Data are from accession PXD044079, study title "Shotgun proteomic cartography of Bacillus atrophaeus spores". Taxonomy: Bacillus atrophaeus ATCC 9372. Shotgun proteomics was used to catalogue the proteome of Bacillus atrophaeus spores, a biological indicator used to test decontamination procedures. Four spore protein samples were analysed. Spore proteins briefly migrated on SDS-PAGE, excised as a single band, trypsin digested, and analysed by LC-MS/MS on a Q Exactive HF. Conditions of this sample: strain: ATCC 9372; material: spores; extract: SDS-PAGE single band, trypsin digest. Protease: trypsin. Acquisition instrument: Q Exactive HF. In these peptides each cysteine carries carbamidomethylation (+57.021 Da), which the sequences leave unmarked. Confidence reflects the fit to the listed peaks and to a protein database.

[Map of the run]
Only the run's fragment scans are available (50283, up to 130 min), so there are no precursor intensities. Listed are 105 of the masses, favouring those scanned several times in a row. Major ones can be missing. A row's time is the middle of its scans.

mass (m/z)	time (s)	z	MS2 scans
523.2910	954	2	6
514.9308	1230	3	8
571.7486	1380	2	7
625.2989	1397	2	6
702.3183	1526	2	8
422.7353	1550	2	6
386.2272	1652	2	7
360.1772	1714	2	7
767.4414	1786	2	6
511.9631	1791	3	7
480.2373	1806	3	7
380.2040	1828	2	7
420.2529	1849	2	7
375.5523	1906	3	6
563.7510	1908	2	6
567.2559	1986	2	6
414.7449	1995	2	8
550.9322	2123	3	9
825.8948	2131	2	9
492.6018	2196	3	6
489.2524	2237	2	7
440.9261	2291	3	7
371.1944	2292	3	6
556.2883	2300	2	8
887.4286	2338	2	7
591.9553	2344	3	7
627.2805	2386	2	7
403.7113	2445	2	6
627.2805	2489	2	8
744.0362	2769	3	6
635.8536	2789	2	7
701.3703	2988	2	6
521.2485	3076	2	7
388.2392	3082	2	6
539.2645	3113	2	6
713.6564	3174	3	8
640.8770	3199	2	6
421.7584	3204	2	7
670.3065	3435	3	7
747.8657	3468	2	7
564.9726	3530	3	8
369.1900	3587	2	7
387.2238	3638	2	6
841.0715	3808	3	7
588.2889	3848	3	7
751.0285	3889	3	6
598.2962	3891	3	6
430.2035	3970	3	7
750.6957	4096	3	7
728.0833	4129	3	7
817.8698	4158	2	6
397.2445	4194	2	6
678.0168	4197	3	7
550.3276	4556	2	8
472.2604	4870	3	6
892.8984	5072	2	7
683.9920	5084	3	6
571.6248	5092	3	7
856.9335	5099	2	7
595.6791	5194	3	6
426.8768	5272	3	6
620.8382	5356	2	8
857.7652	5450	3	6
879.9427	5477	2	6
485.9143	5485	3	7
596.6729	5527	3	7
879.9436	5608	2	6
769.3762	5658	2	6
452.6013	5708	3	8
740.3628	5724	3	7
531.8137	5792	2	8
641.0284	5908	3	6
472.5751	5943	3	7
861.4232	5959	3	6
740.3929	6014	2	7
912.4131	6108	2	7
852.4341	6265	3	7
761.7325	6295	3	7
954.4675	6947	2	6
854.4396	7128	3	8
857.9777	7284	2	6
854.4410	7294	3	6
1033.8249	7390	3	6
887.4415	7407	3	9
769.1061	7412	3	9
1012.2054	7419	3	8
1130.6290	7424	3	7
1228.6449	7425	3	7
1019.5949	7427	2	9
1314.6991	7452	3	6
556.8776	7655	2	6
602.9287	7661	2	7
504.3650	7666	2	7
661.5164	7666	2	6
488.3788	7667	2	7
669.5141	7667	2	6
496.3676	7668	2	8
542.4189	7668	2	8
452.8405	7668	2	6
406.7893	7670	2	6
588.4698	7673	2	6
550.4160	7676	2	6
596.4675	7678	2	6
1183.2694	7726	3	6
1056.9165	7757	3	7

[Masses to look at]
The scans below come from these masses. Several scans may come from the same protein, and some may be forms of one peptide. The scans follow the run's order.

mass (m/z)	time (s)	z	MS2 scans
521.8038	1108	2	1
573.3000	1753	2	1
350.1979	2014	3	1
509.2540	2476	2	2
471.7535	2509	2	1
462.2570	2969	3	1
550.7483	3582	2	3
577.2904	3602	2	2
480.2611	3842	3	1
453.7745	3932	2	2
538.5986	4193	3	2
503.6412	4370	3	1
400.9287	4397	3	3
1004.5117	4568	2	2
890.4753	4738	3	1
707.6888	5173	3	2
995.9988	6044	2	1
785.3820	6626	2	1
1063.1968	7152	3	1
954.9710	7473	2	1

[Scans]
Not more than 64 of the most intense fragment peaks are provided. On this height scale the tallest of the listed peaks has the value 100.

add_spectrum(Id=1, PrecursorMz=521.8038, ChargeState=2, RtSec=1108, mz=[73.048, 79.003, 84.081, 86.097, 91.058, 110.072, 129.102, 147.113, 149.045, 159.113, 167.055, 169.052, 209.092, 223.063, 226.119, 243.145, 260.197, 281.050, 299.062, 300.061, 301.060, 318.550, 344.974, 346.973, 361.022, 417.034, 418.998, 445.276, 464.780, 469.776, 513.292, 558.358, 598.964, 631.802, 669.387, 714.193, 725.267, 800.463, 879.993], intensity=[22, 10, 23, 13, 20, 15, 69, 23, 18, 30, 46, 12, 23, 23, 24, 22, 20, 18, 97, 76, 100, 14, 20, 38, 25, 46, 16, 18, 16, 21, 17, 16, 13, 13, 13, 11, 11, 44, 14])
Fragment matches:
m/z 147.113: y1 +K
m/z 260.197: y2 +L
m/z 445.276: y4 +GQ
m/z 558.358: y5 +I
m/z 800.463: y7 +NQ
m/z 464.780: y8++ +K
m/z 243.145: b2 +NK
m/z 129.102: y1-H2O
m/z 669.387: y6-NH3
m/z 226.119: b2-NH3
m/z 513.292: precursor-NH3++
m/z 84.081: Imm-K-NH3
m/z 86.097: Imm-L/I
Sequences that fit:
1) NKNQIGQLK (prob. 0.99)
From: Bacteriocin-associated integral membrane protein (BATR1942_20270, A0ABM5M486)

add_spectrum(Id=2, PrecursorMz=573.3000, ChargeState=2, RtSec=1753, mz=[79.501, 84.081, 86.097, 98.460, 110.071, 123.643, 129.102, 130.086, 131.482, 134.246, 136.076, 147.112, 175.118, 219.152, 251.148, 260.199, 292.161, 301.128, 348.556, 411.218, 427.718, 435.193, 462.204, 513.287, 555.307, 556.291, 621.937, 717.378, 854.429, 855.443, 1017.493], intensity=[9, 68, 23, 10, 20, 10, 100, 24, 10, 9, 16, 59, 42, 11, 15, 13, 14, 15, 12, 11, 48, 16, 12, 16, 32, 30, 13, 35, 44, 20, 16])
Fragment matches:
m/z 147.112: y1 +K
m/z 260.199: y2 +L
m/z 717.378: y6
m/z 854.429: y7 +H
m/z 427.718: y7++
m/z 1017.493: y8 +Y
m/z 292.161: b2 +KY
m/z 129.102: y1-H2O
m/z 130.086: y1-NH3
m/z 411.218: b3-H2O
m/z 435.193: b7-NH3++
m/z 251.148: int(HL)
m/z 301.128: int(YH)
m/z 84.081: Imm-K-NH3
m/z 86.097: Imm-L/I
m/z 110.071: Imm-H
m/z 136.076: Imm-Y
Sequences that fit:
1) KYHLDDNLK (prob. 0.99)
From: Bacteriocin-associated integral membrane protein (BATR1942_20270, A0ABM5M486)

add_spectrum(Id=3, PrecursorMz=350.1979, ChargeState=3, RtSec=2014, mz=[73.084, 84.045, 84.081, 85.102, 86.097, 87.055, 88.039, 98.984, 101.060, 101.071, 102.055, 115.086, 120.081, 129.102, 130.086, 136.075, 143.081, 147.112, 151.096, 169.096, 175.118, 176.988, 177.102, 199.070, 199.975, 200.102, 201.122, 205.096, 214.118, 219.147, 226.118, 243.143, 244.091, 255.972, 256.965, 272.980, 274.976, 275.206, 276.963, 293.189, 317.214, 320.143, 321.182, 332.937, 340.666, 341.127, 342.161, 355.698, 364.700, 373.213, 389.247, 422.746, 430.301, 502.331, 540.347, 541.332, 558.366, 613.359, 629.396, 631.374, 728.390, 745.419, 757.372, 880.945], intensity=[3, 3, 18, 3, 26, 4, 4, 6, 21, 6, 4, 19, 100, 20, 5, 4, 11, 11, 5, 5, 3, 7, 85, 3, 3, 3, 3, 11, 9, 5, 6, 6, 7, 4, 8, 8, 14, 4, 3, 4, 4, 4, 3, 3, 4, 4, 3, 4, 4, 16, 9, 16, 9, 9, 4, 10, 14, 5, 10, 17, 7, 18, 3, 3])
Fragment matches:
m/z 147.112: y1 +K
m/z 275.206: y2 +K
m/z 389.247: y3 +N
m/z 502.331: y4 +I
m/z 631.374: y5 +E
m/z 745.419: y6 +N
m/z 373.213: y6++
m/z 422.746: y7++ +V
m/z 205.096: b2 +GF
m/z 129.102: y1-H2O
m/z 130.086: y1-NH3
m/z 613.359: y5-H2O
m/z 728.390: y6-NH3
m/z 364.700: y6-NH3++
m/z 177.102: a2
m/z 214.118: int(VN)
m/z 243.143: int(NK)
m/z 244.091: int(NE)
m/z 84.045: Imm-E-H2O
m/z 84.081: Imm-K-NH3
m/z 86.097: Imm-L/I
m/z 87.055: Imm-N
m/z 102.055: Imm-E
m/z 120.081: Imm-F
Sequences that fit:
1) GFVNEINKK (prob. 0.99)
From: Bacteriocin-associated integral membrane protein (BATR1942_20270, A0ABM5M486)

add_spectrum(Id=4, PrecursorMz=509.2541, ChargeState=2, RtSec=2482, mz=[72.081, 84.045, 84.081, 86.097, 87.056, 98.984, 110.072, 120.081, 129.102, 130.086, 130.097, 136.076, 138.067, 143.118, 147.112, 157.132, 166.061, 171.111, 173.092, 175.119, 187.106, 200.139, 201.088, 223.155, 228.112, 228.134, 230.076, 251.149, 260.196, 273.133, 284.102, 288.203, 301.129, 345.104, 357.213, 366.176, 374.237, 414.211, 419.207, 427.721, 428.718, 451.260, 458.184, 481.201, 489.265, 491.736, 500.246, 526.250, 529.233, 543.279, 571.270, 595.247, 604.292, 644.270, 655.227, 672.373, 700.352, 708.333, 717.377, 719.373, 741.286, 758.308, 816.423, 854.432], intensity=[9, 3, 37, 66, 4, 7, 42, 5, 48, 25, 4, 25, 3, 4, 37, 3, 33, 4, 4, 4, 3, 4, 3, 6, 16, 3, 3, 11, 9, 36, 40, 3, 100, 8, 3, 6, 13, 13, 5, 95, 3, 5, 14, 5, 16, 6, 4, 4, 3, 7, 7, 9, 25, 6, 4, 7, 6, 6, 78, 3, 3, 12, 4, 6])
Relative to scan 2, this peptide measures about 128.09 Da lighter. Recurring here: that scan's y1, y2, y6, y7 and y7++.
Fragment matches:
m/z 147.112: y1 +K
m/z 260.196: y2 +L
m/z 374.237: y3 +N
m/z 489.265: y4 +D
m/z 604.292: y5 +D
m/z 717.377: y6 +L
m/z 854.432: y7 +H
m/z 427.721: y7++
m/z 301.129: b2 +YH
m/z 414.211: b3 +L
m/z 529.233: b4 +D
m/z 644.270: b5 +D
m/z 758.308: b6 +N
m/z 129.102: y1-H2O
m/z 130.086: y1-NH3
m/z 357.213: y3-NH3
m/z 700.352: y6-NH3
m/z 419.207: y7-NH3++
m/z 741.286: b6-NH3
m/z 273.133: a2
m/z 500.246: precursor-H2O++
m/z 200.139: int(NL-CO)
m/z 223.155: int(HL-CO)
m/z 228.134: int(NL)
m/z 230.076: int(DN)
m/z 251.149: int(HL)
m/z 345.104: int(DDN)
m/z 366.176: int(HLD)
m/z 458.184: int(LDDN)
m/z 481.201: int(HLDD)
m/z 84.081: Imm-K-NH3
m/z 86.097: Imm-L/I
m/z 87.056: Imm-N
m/z 110.072: Imm-H
m/z 136.076: Imm-Y
Sequences that fit:
1) YHLDDNLK (prob. 0.99)
From: Bacteriocin-associated integral membrane protein (BATR1942_20270, A0ABM5M486)

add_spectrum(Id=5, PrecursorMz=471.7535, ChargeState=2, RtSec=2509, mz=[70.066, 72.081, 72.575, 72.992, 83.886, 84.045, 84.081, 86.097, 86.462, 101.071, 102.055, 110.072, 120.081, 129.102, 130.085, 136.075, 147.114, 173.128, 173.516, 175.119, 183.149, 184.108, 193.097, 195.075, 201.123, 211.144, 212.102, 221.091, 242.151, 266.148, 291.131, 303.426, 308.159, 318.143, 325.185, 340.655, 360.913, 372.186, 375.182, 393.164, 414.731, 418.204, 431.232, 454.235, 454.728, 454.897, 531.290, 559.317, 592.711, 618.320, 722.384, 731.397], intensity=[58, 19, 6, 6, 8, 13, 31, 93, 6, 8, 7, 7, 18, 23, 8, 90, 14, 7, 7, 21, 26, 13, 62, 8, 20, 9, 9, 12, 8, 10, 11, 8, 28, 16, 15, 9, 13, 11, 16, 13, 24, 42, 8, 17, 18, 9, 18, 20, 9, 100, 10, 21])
Fragment matches:
m/z 175.119: y1 +R
m/z 418.204: y3 +NE
m/z 531.290: y4 +I
m/z 266.148: y4++
m/z 618.320: y5 +S
m/z 731.397: y6 +I
m/z 414.731: y7++ +P
m/z 212.102: b2 +NP
m/z 325.185: b3 +I
m/z 195.075: b2-NH3
m/z 308.159: b3-NH3
m/z 184.108: a2
m/z 173.128: int(IS-CO)
m/z 183.149: int(PI-CO)
m/z 201.123: int(IS)
m/z 211.144: int(PI)
m/z 70.066: Imm-P
m/z 84.045: Imm-E-H2O
m/z 86.097: Imm-L/I
m/z 102.055: Imm-E
Sequences that fit:
1) NPISINER (prob. 0.99)
From: Bacteriocin-associated integral membrane protein (BATR1942_20270, A0ABM5M486)

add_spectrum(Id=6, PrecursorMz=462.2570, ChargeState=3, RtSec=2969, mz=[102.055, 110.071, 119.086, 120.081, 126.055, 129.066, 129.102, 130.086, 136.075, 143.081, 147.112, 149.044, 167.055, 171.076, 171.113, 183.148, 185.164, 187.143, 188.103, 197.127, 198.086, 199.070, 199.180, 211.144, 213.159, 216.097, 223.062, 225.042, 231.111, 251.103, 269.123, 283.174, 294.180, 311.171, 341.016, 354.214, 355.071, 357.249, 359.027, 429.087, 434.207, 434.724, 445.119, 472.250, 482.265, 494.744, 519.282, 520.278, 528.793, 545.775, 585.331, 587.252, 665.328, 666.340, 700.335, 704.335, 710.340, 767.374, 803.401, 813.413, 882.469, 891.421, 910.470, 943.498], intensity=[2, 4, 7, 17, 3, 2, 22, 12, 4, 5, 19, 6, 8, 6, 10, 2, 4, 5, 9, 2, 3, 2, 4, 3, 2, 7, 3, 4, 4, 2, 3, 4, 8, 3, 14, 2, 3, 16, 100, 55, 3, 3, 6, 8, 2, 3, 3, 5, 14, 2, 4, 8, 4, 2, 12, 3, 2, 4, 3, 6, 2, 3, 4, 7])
Fragment matches:
m/z 147.112: y1 +K
m/z 357.249: y3 +PL
m/z 943.498: y9
m/z 472.250: y9++
m/z 528.793: y10++ +L
m/z 585.331: y11++ +I
m/z 216.097: b2 +NT
m/z 129.102: y1-H2O
m/z 130.086: y1-NH3
m/z 520.278: y10-NH3++
m/z 198.086: b2-H2O
m/z 199.070: b2-NH3
m/z 311.171: b3-H2O
m/z 482.265: b5-NH3
m/z 188.103: a2
Sequences that fit:
1) NTILGNGSRDPLK (prob. 0.90)
From: Bacteriocin-associated integral membrane protein (BATR1942_20270, A0ABM5M486)

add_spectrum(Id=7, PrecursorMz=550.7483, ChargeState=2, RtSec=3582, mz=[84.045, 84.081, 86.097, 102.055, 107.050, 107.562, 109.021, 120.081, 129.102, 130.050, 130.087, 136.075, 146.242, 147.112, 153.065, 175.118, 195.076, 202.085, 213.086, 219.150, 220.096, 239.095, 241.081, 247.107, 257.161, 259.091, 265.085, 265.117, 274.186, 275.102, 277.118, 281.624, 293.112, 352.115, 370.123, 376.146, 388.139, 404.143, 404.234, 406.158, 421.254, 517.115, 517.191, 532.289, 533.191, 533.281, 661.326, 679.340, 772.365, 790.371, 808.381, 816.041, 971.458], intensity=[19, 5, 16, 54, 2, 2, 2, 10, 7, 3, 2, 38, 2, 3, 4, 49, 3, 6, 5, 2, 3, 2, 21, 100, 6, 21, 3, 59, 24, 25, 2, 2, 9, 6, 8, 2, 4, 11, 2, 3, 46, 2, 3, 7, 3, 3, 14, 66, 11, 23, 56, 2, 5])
Fragment matches:
m/z 175.118: y1 +R
m/z 274.186: y2 +V
m/z 421.254: y3 +F
m/z 679.340: y5 +EE
m/z 808.381: y6 +E
m/z 293.112: b2 +EY
m/z 257.161: y2-NH3
m/z 532.289: y4-H2O
m/z 661.326: y5-H2O
m/z 790.371: y6-H2O
m/z 275.102: b2-H2O
m/z 404.143: b3-H2O
m/z 533.191: b4-H2O
m/z 102.055: a1
m/z 265.117: a2
m/z 241.081: int(EE-H2O)
m/z 259.091: int(EE)
m/z 277.118: int(EF)
m/z 406.158: int(EEF)
m/z 84.045: Imm-E-H2O
m/z 120.081: Imm-F
m/z 136.075: Imm-Y
Sequences that fit:
1) EYEEEFVR (prob. 0.99)
From: Bacteriocin-associated integral membrane protein (BATR1942_20270, A0ABM5M486)

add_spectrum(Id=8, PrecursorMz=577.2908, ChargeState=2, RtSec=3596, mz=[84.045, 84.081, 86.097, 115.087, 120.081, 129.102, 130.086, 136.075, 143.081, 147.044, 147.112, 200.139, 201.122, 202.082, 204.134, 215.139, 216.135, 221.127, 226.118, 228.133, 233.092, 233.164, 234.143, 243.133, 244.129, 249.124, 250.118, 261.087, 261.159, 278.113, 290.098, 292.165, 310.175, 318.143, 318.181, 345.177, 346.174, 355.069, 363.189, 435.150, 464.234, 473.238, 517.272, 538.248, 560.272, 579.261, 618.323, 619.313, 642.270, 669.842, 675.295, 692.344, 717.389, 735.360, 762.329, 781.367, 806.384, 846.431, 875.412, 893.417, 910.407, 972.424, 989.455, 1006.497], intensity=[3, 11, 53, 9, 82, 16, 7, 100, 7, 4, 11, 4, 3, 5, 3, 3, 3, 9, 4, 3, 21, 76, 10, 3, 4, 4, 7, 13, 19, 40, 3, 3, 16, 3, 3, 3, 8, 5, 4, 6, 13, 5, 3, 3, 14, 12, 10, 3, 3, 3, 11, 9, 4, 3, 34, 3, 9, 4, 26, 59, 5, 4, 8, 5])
Fragment matches:
m/z 147.112: y1 +K
m/z 234.143: y2 +S
m/z 363.189: y3 +E
m/z 464.234: y4 +T
m/z 579.261: y5 +D
m/z 692.344: y6 +L
m/z 806.384: y7 +N
m/z 893.417: y8 +S
m/z 1006.497: y9 +L
m/z 261.159: b2 +FL
m/z 129.102: y1-H2O
m/z 130.086: y1-NH3
m/z 216.135: y2-H2O
m/z 345.177: y3-H2O
m/z 875.412: y8-H2O
m/z 989.455: b9-H2O
m/z 233.164: a2
m/z 200.139: int(NL-CO)
m/z 201.122: int(LS)
m/z 202.082: int(SN)
m/z 228.133: int(NL)
m/z 84.045: Imm-E-H2O
m/z 84.081: Imm-K-NH3
m/z 86.097: Imm-L/I
m/z 120.081: Imm-F
Sequences that fit:
1) FLSNLDTESK (prob. 0.99)
From: Bacteriocin-associated integral membrane protein (BATR1942_20270, A0ABM5M486)

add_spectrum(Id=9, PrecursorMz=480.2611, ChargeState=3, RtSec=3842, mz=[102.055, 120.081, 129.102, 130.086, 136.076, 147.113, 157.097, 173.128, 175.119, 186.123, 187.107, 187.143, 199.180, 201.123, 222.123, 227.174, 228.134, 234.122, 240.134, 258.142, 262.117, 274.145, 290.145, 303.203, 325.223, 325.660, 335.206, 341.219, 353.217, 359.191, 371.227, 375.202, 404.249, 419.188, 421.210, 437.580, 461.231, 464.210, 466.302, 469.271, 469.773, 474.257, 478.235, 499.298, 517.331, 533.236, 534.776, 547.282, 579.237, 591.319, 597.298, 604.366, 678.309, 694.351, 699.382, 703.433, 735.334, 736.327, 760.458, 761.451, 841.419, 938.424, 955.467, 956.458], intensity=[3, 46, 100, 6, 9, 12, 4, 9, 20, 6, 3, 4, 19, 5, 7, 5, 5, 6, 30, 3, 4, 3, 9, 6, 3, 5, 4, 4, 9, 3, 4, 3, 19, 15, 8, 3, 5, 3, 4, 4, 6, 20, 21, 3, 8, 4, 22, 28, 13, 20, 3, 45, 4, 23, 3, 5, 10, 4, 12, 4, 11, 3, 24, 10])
Fragment matches:
m/z 175.119: y1 +R
m/z 290.145: y2 +D
m/z 419.188: y3 +E
m/z 547.282: y4 +K
m/z 274.145: y4++
m/z 694.351: y5 +F
m/z 841.419: y6 +F
m/z 421.210: y6++
m/z 955.467: y7 +N
m/z 478.235: y7++
m/z 534.776: y8++ +I
m/z 591.319: y9++ +I
m/z 258.142: b2 +EK
m/z 371.227: b3 +I
m/z 240.134: b2-H2O
m/z 353.217: b3-H2O
m/z 466.302: b4-H2O
m/z 102.055: a1
m/z 474.257: precursor-H2O+++
m/z 199.180: int(II-CO)
m/z 227.174: int(II)
m/z 228.134: int(IN)
m/z 234.122: int(NF-CO)
m/z 262.117: int(NF)
m/z 341.219: int(IIN)
m/z 375.202: int(INF)
m/z 120.081: Imm-F
Sequences that fit:
1) EKIINFFKEDR (prob. 0.99)
From: Bacteriocin-associated integral membrane protein (BATR1942_20270, A0ABM5M486)
Likely co-fragmented peptide: GKYDDVGVSITGVK (3+, m/z 479.92): y1 147.113, b2 186.123, y3 303.203, y4 404.249, b4 464.210, y5 517.331, b5 579.237, y6 604.366, b6 678.309, y7 703.433, b7 735.334, y8 760.458

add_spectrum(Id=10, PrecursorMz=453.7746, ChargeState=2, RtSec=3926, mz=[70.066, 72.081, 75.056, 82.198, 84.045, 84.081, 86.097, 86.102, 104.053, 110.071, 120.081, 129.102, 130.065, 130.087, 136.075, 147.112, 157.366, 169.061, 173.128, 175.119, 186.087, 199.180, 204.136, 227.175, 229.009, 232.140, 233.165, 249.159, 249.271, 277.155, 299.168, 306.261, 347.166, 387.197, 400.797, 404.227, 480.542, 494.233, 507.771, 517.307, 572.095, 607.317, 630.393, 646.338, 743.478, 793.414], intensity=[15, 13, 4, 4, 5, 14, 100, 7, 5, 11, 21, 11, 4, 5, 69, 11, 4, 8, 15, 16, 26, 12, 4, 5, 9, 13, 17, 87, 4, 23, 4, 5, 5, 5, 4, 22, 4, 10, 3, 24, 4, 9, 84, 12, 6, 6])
Fragment matches:
m/z 175.119: y1 +R
m/z 404.227: y3 +TQ
m/z 517.307: y4 +L
m/z 630.393: y5 +L
m/z 743.478: y6 +I
m/z 277.155: b2 +YI
m/z 387.197: y3-NH3
m/z 249.159: a2
m/z 199.180: int(IL-CO)
m/z 227.175: int(IL)
m/z 84.045: Imm-Q-NH3
m/z 86.097: Imm-L/I
m/z 136.075: Imm-Y
Sequences that fit:
1) YILLTQR (prob. 0.99)
From: Bacteriocin-associated integral membrane protein (BATR1942_20270, A0ABM5M486)

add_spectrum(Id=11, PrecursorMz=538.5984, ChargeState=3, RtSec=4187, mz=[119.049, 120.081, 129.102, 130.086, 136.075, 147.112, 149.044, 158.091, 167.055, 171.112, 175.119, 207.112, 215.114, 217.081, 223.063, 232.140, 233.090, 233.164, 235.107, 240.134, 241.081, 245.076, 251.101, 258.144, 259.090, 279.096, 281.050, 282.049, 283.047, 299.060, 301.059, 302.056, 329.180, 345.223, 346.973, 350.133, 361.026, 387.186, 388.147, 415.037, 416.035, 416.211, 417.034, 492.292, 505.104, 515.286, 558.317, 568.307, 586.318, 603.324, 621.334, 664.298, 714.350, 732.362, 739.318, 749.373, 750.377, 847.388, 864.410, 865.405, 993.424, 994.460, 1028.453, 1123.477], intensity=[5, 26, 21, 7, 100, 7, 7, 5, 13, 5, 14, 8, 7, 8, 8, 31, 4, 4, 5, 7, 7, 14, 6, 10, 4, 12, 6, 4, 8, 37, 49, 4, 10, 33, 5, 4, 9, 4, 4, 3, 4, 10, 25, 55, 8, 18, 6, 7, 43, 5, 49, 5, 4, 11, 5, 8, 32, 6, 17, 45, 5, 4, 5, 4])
Fragment matches:
m/z 175.119: y1 +R
m/z 232.140: y2 +G
m/z 345.223: y3 +L
m/z 492.292: y4 +F
m/z 621.334: y5 +E
m/z 750.377: y6 +E
m/z 865.405: y7 +D
m/z 258.144: b2 +KE
m/z 416.211: b4 +SA
m/z 515.286: b5 +V
m/z 586.318: b6 +A
m/z 749.373: b7 +Y
m/z 864.410: b8 +D
m/z 158.091: y1-NH3
m/z 215.114: y2-NH3
m/z 603.324: y5-H2O
m/z 240.134: b2-H2O
m/z 568.307: b6-H2O
m/z 732.362: b7-NH3
m/z 847.388: b8-NH3
m/z 171.112: int(AV)
m/z 207.112: int(AY-CO)
m/z 217.081: int(ES)
m/z 235.107: int(AY)
m/z 241.081: int(EE-H2O)
m/z 245.076: int(DE)
m/z 251.101: int(YD-CO)
m/z 259.090: int(EE)
m/z 279.096: int(YD)
m/z 329.180: int(SAVA)
m/z 350.133: int(AYD)
m/z 387.186: int(ESAV)
m/z 120.081: Imm-F
m/z 136.075: Imm-Y
Sequences that fit:
1) KESAVAYDEEFLGR (prob. 0.99)
From: Bacteriocin-associated integral membrane protein (BATR1942_20270, A0ABM5M486)

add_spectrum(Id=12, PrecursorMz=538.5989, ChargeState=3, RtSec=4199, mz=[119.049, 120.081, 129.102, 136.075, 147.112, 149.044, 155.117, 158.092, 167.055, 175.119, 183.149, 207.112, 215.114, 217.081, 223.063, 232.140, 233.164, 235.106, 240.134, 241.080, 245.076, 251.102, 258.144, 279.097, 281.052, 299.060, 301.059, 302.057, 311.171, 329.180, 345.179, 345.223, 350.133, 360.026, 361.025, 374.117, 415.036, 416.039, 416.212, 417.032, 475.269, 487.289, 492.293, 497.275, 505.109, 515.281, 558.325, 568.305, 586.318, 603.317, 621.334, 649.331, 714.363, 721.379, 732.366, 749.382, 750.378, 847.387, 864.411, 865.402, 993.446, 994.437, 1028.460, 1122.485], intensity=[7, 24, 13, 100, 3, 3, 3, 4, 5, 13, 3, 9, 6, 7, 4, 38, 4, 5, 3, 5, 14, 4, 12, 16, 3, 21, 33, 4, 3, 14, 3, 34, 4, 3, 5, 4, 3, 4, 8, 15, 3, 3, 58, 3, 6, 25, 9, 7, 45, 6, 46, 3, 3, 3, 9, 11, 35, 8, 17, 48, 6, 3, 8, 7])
The same precursor as scan 11 and at about the same time. Recurring here: that scan's b8, y1, y2, y3, y4, y5, y6 and y7.
Fragment matches:
m/z 175.119: y1 +R
m/z 232.140: y2 +G
m/z 345.223: y3 +L
m/z 492.293: y4 +F
m/z 621.334: y5 +E
m/z 311.171: y5++
m/z 750.378: y6 +E
m/z 865.402: y7 +D
m/z 1028.460: y8 +Y
m/z 258.144: b2 +KE
m/z 345.179: b3 +S
m/z 416.212: b4 +A
m/z 515.281: b5 +V
m/z 586.318: b6 +A
m/z 749.382: b7 +Y
m/z 864.411: b8 +D
m/z 993.446: b9 +E
m/z 1122.485: b10 +E
m/z 158.092: y1-NH3
m/z 215.114: y2-NH3
m/z 475.269: y4-NH3
m/z 240.134: b2-H2O
m/z 497.275: b5-H2O
m/z 568.305: b6-H2O
m/z 847.387: b8-NH3
m/z 487.289: a5
m/z 558.325: a6
m/z 207.112: int(AY-CO)
m/z 217.081: int(ES)
m/z 235.106: int(AY)
m/z 245.076: int(DE)
m/z 251.102: int(YD-CO)
m/z 279.097: int(YD)
m/z 329.180: int(SAVA)
m/z 350.133: int(AYD)
m/z 374.117: int(DEE)
m/z 120.081: Imm-F
m/z 136.075: Imm-Y
Sequences that fit:
1) KESAVAYDEEFLGR (prob. 0.99)
From: Bacteriocin-associated integral membrane protein (BATR1942_20270, A0ABM5M486)

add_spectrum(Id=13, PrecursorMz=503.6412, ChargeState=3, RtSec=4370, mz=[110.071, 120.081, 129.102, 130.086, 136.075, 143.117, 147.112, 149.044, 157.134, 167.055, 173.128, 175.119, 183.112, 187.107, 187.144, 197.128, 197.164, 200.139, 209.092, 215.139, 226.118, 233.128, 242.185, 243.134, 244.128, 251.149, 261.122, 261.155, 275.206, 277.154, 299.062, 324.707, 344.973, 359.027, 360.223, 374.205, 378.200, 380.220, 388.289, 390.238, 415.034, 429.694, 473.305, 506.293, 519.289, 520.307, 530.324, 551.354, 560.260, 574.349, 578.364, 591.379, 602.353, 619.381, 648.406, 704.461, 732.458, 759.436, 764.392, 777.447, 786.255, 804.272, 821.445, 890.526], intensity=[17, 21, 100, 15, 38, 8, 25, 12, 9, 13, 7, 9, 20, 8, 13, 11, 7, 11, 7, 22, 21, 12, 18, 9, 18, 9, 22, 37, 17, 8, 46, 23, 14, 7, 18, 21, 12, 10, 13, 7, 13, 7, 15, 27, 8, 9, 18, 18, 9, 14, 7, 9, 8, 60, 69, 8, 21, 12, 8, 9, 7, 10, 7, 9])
Fragment matches:
m/z 147.112: y1 +K
m/z 275.206: y2 +K
m/z 388.289: y3 +L
m/z 551.354: y4 +Y
m/z 648.406: y5 +P
m/z 324.707: y5++
m/z 777.447: y6 +E
m/z 890.526: y7 +L
m/z 506.293: b4
m/z 619.381: b5 +I
m/z 732.458: b6 +L
m/z 129.102: y1-H2O
m/z 130.086: y1-NH3
m/z 759.436: y6-H2O
m/z 380.220: y6-H2O++
m/z 602.353: b5-NH3
m/z 374.205: int(PYL)
m/z 378.200: int(TLY)
m/z 390.238: int(LYI)
m/z 136.075: Imm-Y
Sequences that fit:
1) KTLYILEPYLKK (prob. 0.99)
From: Bacteriocin-associated integral membrane protein (BATR1942_20270, A0ABM5M486)

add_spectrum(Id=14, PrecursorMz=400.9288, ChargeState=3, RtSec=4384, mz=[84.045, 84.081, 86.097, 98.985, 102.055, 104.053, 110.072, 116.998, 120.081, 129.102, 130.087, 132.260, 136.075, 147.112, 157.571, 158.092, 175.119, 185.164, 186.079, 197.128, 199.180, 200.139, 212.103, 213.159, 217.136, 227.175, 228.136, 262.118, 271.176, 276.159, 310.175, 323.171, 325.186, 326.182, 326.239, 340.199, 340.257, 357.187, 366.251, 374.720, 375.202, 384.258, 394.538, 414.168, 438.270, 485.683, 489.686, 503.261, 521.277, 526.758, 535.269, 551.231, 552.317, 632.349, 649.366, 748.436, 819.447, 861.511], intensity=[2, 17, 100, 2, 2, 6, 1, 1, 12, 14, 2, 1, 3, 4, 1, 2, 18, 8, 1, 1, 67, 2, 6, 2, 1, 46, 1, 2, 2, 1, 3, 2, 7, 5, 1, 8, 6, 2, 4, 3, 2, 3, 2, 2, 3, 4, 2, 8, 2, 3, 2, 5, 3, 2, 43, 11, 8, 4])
Fragment matches:
m/z 147.112: y1 +K
m/z 310.175: y2 +Y
m/z 438.270: y3 +K
m/z 552.317: y4 +N
m/z 649.366: y5 +P
m/z 325.186: y5++
m/z 748.436: y6 +V
m/z 374.720: y6++
m/z 861.511: y7 +L
m/z 227.175: b2 +LI
m/z 340.257: b3 +L
m/z 129.102: y1-H2O
m/z 130.087: y1-NH3
m/z 199.180: a2
m/z 185.164: int(LV-CO)
m/z 197.128: int(VP)
m/z 212.103: int(PN)
m/z 213.159: int(LV)
m/z 340.199: int(PNK)
m/z 503.261: int(PNKY)
m/z 84.081: Imm-K-NH3
m/z 86.097: Imm-L/I
m/z 136.075: Imm-Y
Sequences that fit:
1) LILLVPNKYK (prob. 0.99)
From: Bacteriocin-associated integral membrane protein (BATR1942_20270, A0ABM5M486)

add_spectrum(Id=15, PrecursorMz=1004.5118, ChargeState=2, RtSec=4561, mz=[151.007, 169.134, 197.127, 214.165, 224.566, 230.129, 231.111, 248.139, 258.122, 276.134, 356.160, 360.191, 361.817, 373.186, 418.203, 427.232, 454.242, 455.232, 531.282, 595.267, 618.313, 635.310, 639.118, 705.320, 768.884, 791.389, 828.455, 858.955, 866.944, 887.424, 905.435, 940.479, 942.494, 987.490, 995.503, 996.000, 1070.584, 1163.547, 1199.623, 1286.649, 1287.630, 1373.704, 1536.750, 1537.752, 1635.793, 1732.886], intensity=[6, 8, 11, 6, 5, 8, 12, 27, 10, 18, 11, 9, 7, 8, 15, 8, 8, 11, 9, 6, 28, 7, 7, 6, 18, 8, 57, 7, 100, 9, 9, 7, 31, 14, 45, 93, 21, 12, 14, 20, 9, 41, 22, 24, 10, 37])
Against scan 5, the neutral mass is about 1065.52 Da heavier. Shared peaks include that scan's y3, y4 and y5.
Fragment matches:
m/z 418.203: y3 +NER
m/z 531.282: y4 +I
m/z 618.313: y5 +S
m/z 828.455: y7 +PI
m/z 942.494: y8 +N
m/z 1070.584: y9 +K
m/z 1199.623: y10 +E
m/z 1286.649: y11 +S
m/z 1373.704: y12 +S
m/z 1536.750: y13 +Y
m/z 768.884: y13++
m/z 1732.886: y15 +PV
m/z 866.944: y15++
m/z 940.479: y16++ +F
m/z 276.134: b2 +QF
m/z 373.186: b3 +P
m/z 635.310: b5 +VY
m/z 258.122: b2-H2O
m/z 356.160: b3-NH3
m/z 454.242: b4-H2O
m/z 455.232: b4-NH3
m/z 705.320: b6-NH3
m/z 1163.547: b10-NH3
m/z 248.139: a2
m/z 995.503: precursor-H2O++
m/z 996.000: precursor-NH3++
m/z 169.134: int(PV-CO)
m/z 197.127: int(PV)
m/z 360.191: int(PVY)
m/z 1537.752: y13 isotope
Sequences that fit:
1) QFPVYSSEKNPISINER (prob. 0.99)
From: Bacteriocin-associated integral membrane protein (BATR1942_20270, A0ABM5M486)

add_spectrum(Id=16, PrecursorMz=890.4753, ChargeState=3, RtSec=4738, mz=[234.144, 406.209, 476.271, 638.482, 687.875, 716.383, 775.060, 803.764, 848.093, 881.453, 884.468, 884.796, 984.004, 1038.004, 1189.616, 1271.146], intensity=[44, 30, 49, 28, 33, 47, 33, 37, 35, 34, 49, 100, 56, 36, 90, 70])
Fragment matches:
m/z 234.144: y2 +SK
m/z 476.271: y4 +EI
m/z 1189.616: y21++
m/z 1271.146: y22++ +Y
m/z 406.209: b3 +KYN
m/z 984.004: b17++
m/z 884.468: precursor-H2O+++
m/z 884.796: precursor-NH3+++
Sequences that fit:
1) KYNANIFRPAINFSTNDKVEISK (prob. 0.90)
From: Bacteriocin-associated integral membrane protein (BATR1942_20270, A0ABM5M486)

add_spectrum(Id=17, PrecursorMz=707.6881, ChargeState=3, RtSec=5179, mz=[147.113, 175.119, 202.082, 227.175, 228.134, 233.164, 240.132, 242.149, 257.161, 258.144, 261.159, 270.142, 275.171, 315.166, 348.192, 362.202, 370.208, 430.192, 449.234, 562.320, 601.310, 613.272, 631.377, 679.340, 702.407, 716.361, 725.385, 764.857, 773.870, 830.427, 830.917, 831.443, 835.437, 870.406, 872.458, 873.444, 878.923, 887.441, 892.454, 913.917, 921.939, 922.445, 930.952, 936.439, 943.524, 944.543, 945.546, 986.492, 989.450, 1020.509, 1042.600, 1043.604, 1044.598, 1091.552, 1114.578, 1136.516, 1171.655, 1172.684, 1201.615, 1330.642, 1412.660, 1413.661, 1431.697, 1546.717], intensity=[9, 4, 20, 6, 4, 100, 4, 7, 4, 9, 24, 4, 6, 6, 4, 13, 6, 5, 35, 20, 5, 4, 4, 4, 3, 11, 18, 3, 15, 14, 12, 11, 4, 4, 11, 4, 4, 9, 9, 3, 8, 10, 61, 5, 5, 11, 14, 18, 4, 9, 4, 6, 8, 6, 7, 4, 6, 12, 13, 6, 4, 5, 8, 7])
Relative to scan 8, this peptide measures about 967.48 Da heavier. Recurring here: that scan's b2 and y1. Shifted by that mass: scan 8's y2 to 1201.615 (y10 here), y3 to 1330.642 (y11 here), y4 to 1431.697 (y12 here), y5 to 1546.717 (y13 here).
Fragment matches:
m/z 147.113: y1 +K
m/z 275.171: y2 +Q
m/z 362.202: y3 +S
m/z 449.234: y4 +S
m/z 562.320: y5 +I
m/z 725.385: y6 +Y
m/z 872.458: y7 +F
m/z 986.492: y8 +N
m/z 1114.578: y9 +K
m/z 1201.615: y10 +S
m/z 601.310: y10++
m/z 1330.642: y11 +E
m/z 1431.697: y12 +T
m/z 716.361: y12++
m/z 1546.717: y13 +D
m/z 773.870: y13++
m/z 830.427: y14++ +L
m/z 887.441: y15++ +N
m/z 930.952: y16++ +S
m/z 261.159: b2 +FL
m/z 348.192: b3 +S
m/z 257.161: y2-H2O
m/z 258.144: y2-NH3
m/z 764.857: y13-H2O++
m/z 878.923: y15-NH3++
m/z 921.939: y16-H2O++
m/z 922.445: y16-NH3++
m/z 989.450: b9-H2O
m/z 233.164: a2
m/z 202.082: int(SN)
m/z 228.134: int(NL)
m/z 315.166: int(LSN)
m/z 430.192: int(SNLD)
Sequences that fit:
1) FLSNLDTESKNFYISSQK (prob. 0.99)
From: Bacteriocin-associated integral membrane protein (BATR1942_20270, A0ABM5M486)

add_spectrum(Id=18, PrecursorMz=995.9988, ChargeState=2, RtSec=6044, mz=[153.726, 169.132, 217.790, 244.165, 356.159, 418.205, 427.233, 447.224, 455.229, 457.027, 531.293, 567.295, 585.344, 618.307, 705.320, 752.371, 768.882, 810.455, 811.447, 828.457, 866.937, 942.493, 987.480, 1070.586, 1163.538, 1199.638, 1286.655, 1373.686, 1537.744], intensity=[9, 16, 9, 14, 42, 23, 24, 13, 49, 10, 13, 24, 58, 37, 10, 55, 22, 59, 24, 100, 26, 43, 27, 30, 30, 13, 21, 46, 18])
Compared with scan 15, the neutral mass is about 17.03 Da lighter. The peaks in common include scan 15's y4, y7, y8, y9, y10, y11, y13++ and y15++. Moved by the same mass: that scan's b3 to 356.159.
Fragment matches:
m/z 418.205: y3 +NER
m/z 531.293: y4 +I
m/z 828.457: y7 +PIS
m/z 942.493: y8 +N
m/z 1070.586: y9 +K
m/z 1199.638: y10 +E
m/z 1286.655: y11 +S
m/z 768.882: y13++ +YS
m/z 866.937: y15++ +PV
m/z 356.159: b3 +(pyro)-QFP
m/z 455.229: b4 +V
m/z 705.320: b6 +YS
m/z 1163.538: b10
m/z 1373.686: b12 +PI
m/z 810.455: y7-H2O
m/z 811.447: y7-NH3
m/z 427.233: a4
m/z 987.480: precursor-NH3++
m/z 447.224: int(PVYS)
Sequences that fit:
1) (pyro)-QFPVYSSEKNPISINER (prob. 0.99)
From: Bacteriocin-associated integral membrane protein (BATR1942_20270, A0ABM5M486)

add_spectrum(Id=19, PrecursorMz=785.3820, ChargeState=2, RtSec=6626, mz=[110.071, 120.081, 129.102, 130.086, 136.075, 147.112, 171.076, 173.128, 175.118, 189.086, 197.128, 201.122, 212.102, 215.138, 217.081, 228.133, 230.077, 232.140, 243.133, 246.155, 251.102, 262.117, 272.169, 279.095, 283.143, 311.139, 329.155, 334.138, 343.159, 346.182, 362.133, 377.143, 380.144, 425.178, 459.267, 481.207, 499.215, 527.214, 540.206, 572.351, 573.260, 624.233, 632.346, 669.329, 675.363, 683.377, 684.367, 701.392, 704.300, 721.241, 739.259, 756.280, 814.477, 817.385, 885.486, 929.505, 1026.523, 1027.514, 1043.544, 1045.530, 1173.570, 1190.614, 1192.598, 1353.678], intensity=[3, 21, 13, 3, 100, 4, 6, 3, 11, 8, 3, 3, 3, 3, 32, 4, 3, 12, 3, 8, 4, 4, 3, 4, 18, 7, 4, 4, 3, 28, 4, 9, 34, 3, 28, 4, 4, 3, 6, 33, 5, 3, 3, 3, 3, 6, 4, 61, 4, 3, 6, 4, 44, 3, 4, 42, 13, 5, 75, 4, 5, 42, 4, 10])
Fragment matches:
m/z 175.118: y1 +R
m/z 232.140: y2 +G
m/z 346.182: y3 +N
m/z 459.267: y4 +L
m/z 572.351: y5 +L
m/z 701.392: y6 +E
m/z 814.477: y7 +I
m/z 929.505: y8 +D
m/z 1043.544: y9 +N
m/z 1190.614: y10 +F
m/z 1353.678: y11 +Y
m/z 217.081: b2 +TD
m/z 380.144: b3 +Y
m/z 527.214: b4 +F
m/z 756.280: b6 +ND
m/z 329.155: y3-NH3
m/z 683.377: y6-H2O
m/z 684.367: y6-NH3
m/z 1026.523: y9-NH3
m/z 362.133: b3-H2O
m/z 624.233: b5-NH3
m/z 739.259: b6-NH3
m/z 189.086: a2
m/z 499.215: a4
m/z 215.138: int(IE-CO)
m/z 228.133: int(LN)
m/z 230.077: int(ND)
m/z 243.133: int(IE)
m/z 251.102: int(DY-CO)
m/z 262.117: int(FN)
m/z 279.095: int(DY)
m/z 283.143: int(YF-CO)
m/z 311.139: int(YF)
m/z 343.159: int(NDI)
m/z 377.143: int(FND)
m/z 425.178: int(YFN)
m/z 540.206: int(DYFN)
m/z 120.081: Imm-F
m/z 136.075: Imm-Y
Sequences that fit:
1) TDYFNDIELLNGR (prob. 0.99)
From: Bacteriocin-associated integral membrane protein (BATR1942_20270, A0ABM5M486)

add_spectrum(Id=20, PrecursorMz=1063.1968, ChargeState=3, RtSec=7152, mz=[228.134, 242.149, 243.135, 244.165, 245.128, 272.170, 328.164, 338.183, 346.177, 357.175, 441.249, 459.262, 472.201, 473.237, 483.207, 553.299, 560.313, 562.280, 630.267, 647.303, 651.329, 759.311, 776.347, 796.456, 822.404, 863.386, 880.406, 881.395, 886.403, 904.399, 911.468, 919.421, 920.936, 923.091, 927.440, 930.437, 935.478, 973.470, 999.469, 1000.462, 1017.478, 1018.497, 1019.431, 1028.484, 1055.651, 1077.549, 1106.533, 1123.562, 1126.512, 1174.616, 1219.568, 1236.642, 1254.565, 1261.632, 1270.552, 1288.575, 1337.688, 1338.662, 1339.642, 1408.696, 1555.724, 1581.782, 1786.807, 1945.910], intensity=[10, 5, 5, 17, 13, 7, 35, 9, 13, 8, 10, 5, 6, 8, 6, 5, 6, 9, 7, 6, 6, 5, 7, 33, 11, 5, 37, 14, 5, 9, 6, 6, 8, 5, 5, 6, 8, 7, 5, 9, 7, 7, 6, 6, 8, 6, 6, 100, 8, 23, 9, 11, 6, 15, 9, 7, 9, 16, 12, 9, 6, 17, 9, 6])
Fragment matches:
m/z 244.165: y2 +PK
m/z 473.237: y4 +ND
m/z 796.456: y7 +PLL
m/z 911.468: y8 +D
m/z 1123.562: y10 +PD
m/z 562.280: y10++
m/z 1236.642: y11 +I
m/z 1337.688: y12 +T
m/z 242.149: b2 +QI
m/z 647.303: b5 +EEF
m/z 776.347: b6 +E
m/z 904.399: b7 +Q
m/z 1017.478: b8 +L
m/z 1106.533: y10-NH3
m/z 1261.632: y23-NH3++
m/z 483.207: b4-NH3
m/z 630.267: b5-NH3
m/z 759.311: b6-NH3
m/z 886.403: b7-H2O
m/z 999.469: b8-H2O
m/z 1000.462: b8-NH3
m/z 1288.575: b11-H2O
m/z 228.134: int(LN)
m/z 243.135: int(IE)
m/z 245.128: int(PF)
m/z 328.164: int(PFT-H2O)
m/z 346.177: int(PFT)
m/z 357.175: int(QLD)
m/z 459.262: int(PFTI)
m/z 553.299: int(PLLND)
m/z 651.329: int(PDDPLL)
Sequences that fit:
1) QIEEFEQLDSSIGQPFTIPDDPLLNDPK at M+2 (prob. 0.90)
From: Bacteriocin-associated integral membrane protein (BATR1942_20270, A0ABM5M486)

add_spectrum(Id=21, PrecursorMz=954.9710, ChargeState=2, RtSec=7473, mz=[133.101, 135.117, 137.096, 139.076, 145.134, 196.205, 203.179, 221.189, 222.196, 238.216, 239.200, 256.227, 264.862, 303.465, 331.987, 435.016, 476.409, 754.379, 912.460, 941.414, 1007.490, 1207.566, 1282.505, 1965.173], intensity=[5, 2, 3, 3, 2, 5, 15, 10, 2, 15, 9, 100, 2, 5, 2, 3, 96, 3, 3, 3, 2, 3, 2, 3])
Fragment matches: no assignments
Sequences that fit: not identified

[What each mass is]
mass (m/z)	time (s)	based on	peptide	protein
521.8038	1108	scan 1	NKNQIGQLK	Bacteriocin-associated integral membrane protein (A0ABM5M486)
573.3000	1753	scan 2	KYHLDDNLK	Bacteriocin-associated integral membrane protein (A0ABM5M486)
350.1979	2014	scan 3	GFVNEINKK	Bacteriocin-associated integral membrane protein (A0ABM5M486)
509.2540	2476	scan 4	YHLDDNLK	Bacteriocin-associated integral membrane protein (A0ABM5M486)
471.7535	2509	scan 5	NPISINER	Bacteriocin-associated integral membrane protein (A0ABM5M486)
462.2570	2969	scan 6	NTILGNGSRDPLK	Bacteriocin-associated integral membrane protein (A0ABM5M486)
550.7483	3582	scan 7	EYEEEFVR	Bacteriocin-associated integral membrane protein (A0ABM5M486)
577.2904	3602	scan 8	FLSNLDTESK	Bacteriocin-associated integral membrane protein (A0ABM5M486)
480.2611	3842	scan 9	EKIINFFKEDR	Bacteriocin-associated integral membrane protein (A0ABM5M486)
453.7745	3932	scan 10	YILLTQR	Bacteriocin-associated integral membrane protein (A0ABM5M486)
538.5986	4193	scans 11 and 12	KESAVAYDEEFLGR	Bacteriocin-associated integral membrane protein (A0ABM5M486)
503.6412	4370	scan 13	KTLYILEPYLKK	Bacteriocin-associated integral membrane protein (A0ABM5M486)
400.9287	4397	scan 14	LILLVPNKYK	Bacteriocin-associated integral membrane protein (A0ABM5M486)
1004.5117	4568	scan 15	QFPVYSSEKNPISINER	Bacteriocin-associated integral membrane protein (A0ABM5M486)
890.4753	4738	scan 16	KYNANIFRPAINFSTNDKVEISK	Bacteriocin-associated integral membrane protein (A0ABM5M486)
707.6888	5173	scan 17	FLSNLDTESKNFYISSQK	Bacteriocin-associated integral membrane protein (A0ABM5M486)
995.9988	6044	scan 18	(pyro)-QFPVYSSEKNPISINER	Bacteriocin-associated integral membrane protein (A0ABM5M486)
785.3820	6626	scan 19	TDYFNDIELLNGR	Bacteriocin-associated integral membrane protein (A0ABM5M486)
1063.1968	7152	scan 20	QIEEFEQLDSSIGQPFTIPDDPLLNDPK at M+2	Bacteriocin-associated integral membrane protein (A0ABM5M486)
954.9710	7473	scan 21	unassigned	-

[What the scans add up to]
- Scans 1, 2, 3, 4, 5, 6, 7, 8, 9, 10, 11, 12, 13, 14, 15, 16, 17, 18, 19 and 20: 18 peptides of Bacteriocin-associated integral membrane protein (BATR1942_20270, A0ABM5M486). These scans cover residues 28-55, 67-127, 130-138, 180-188, 423-430, 450-466, 470-479, 483-507, 563-575 and 585-604 of its 735 residues.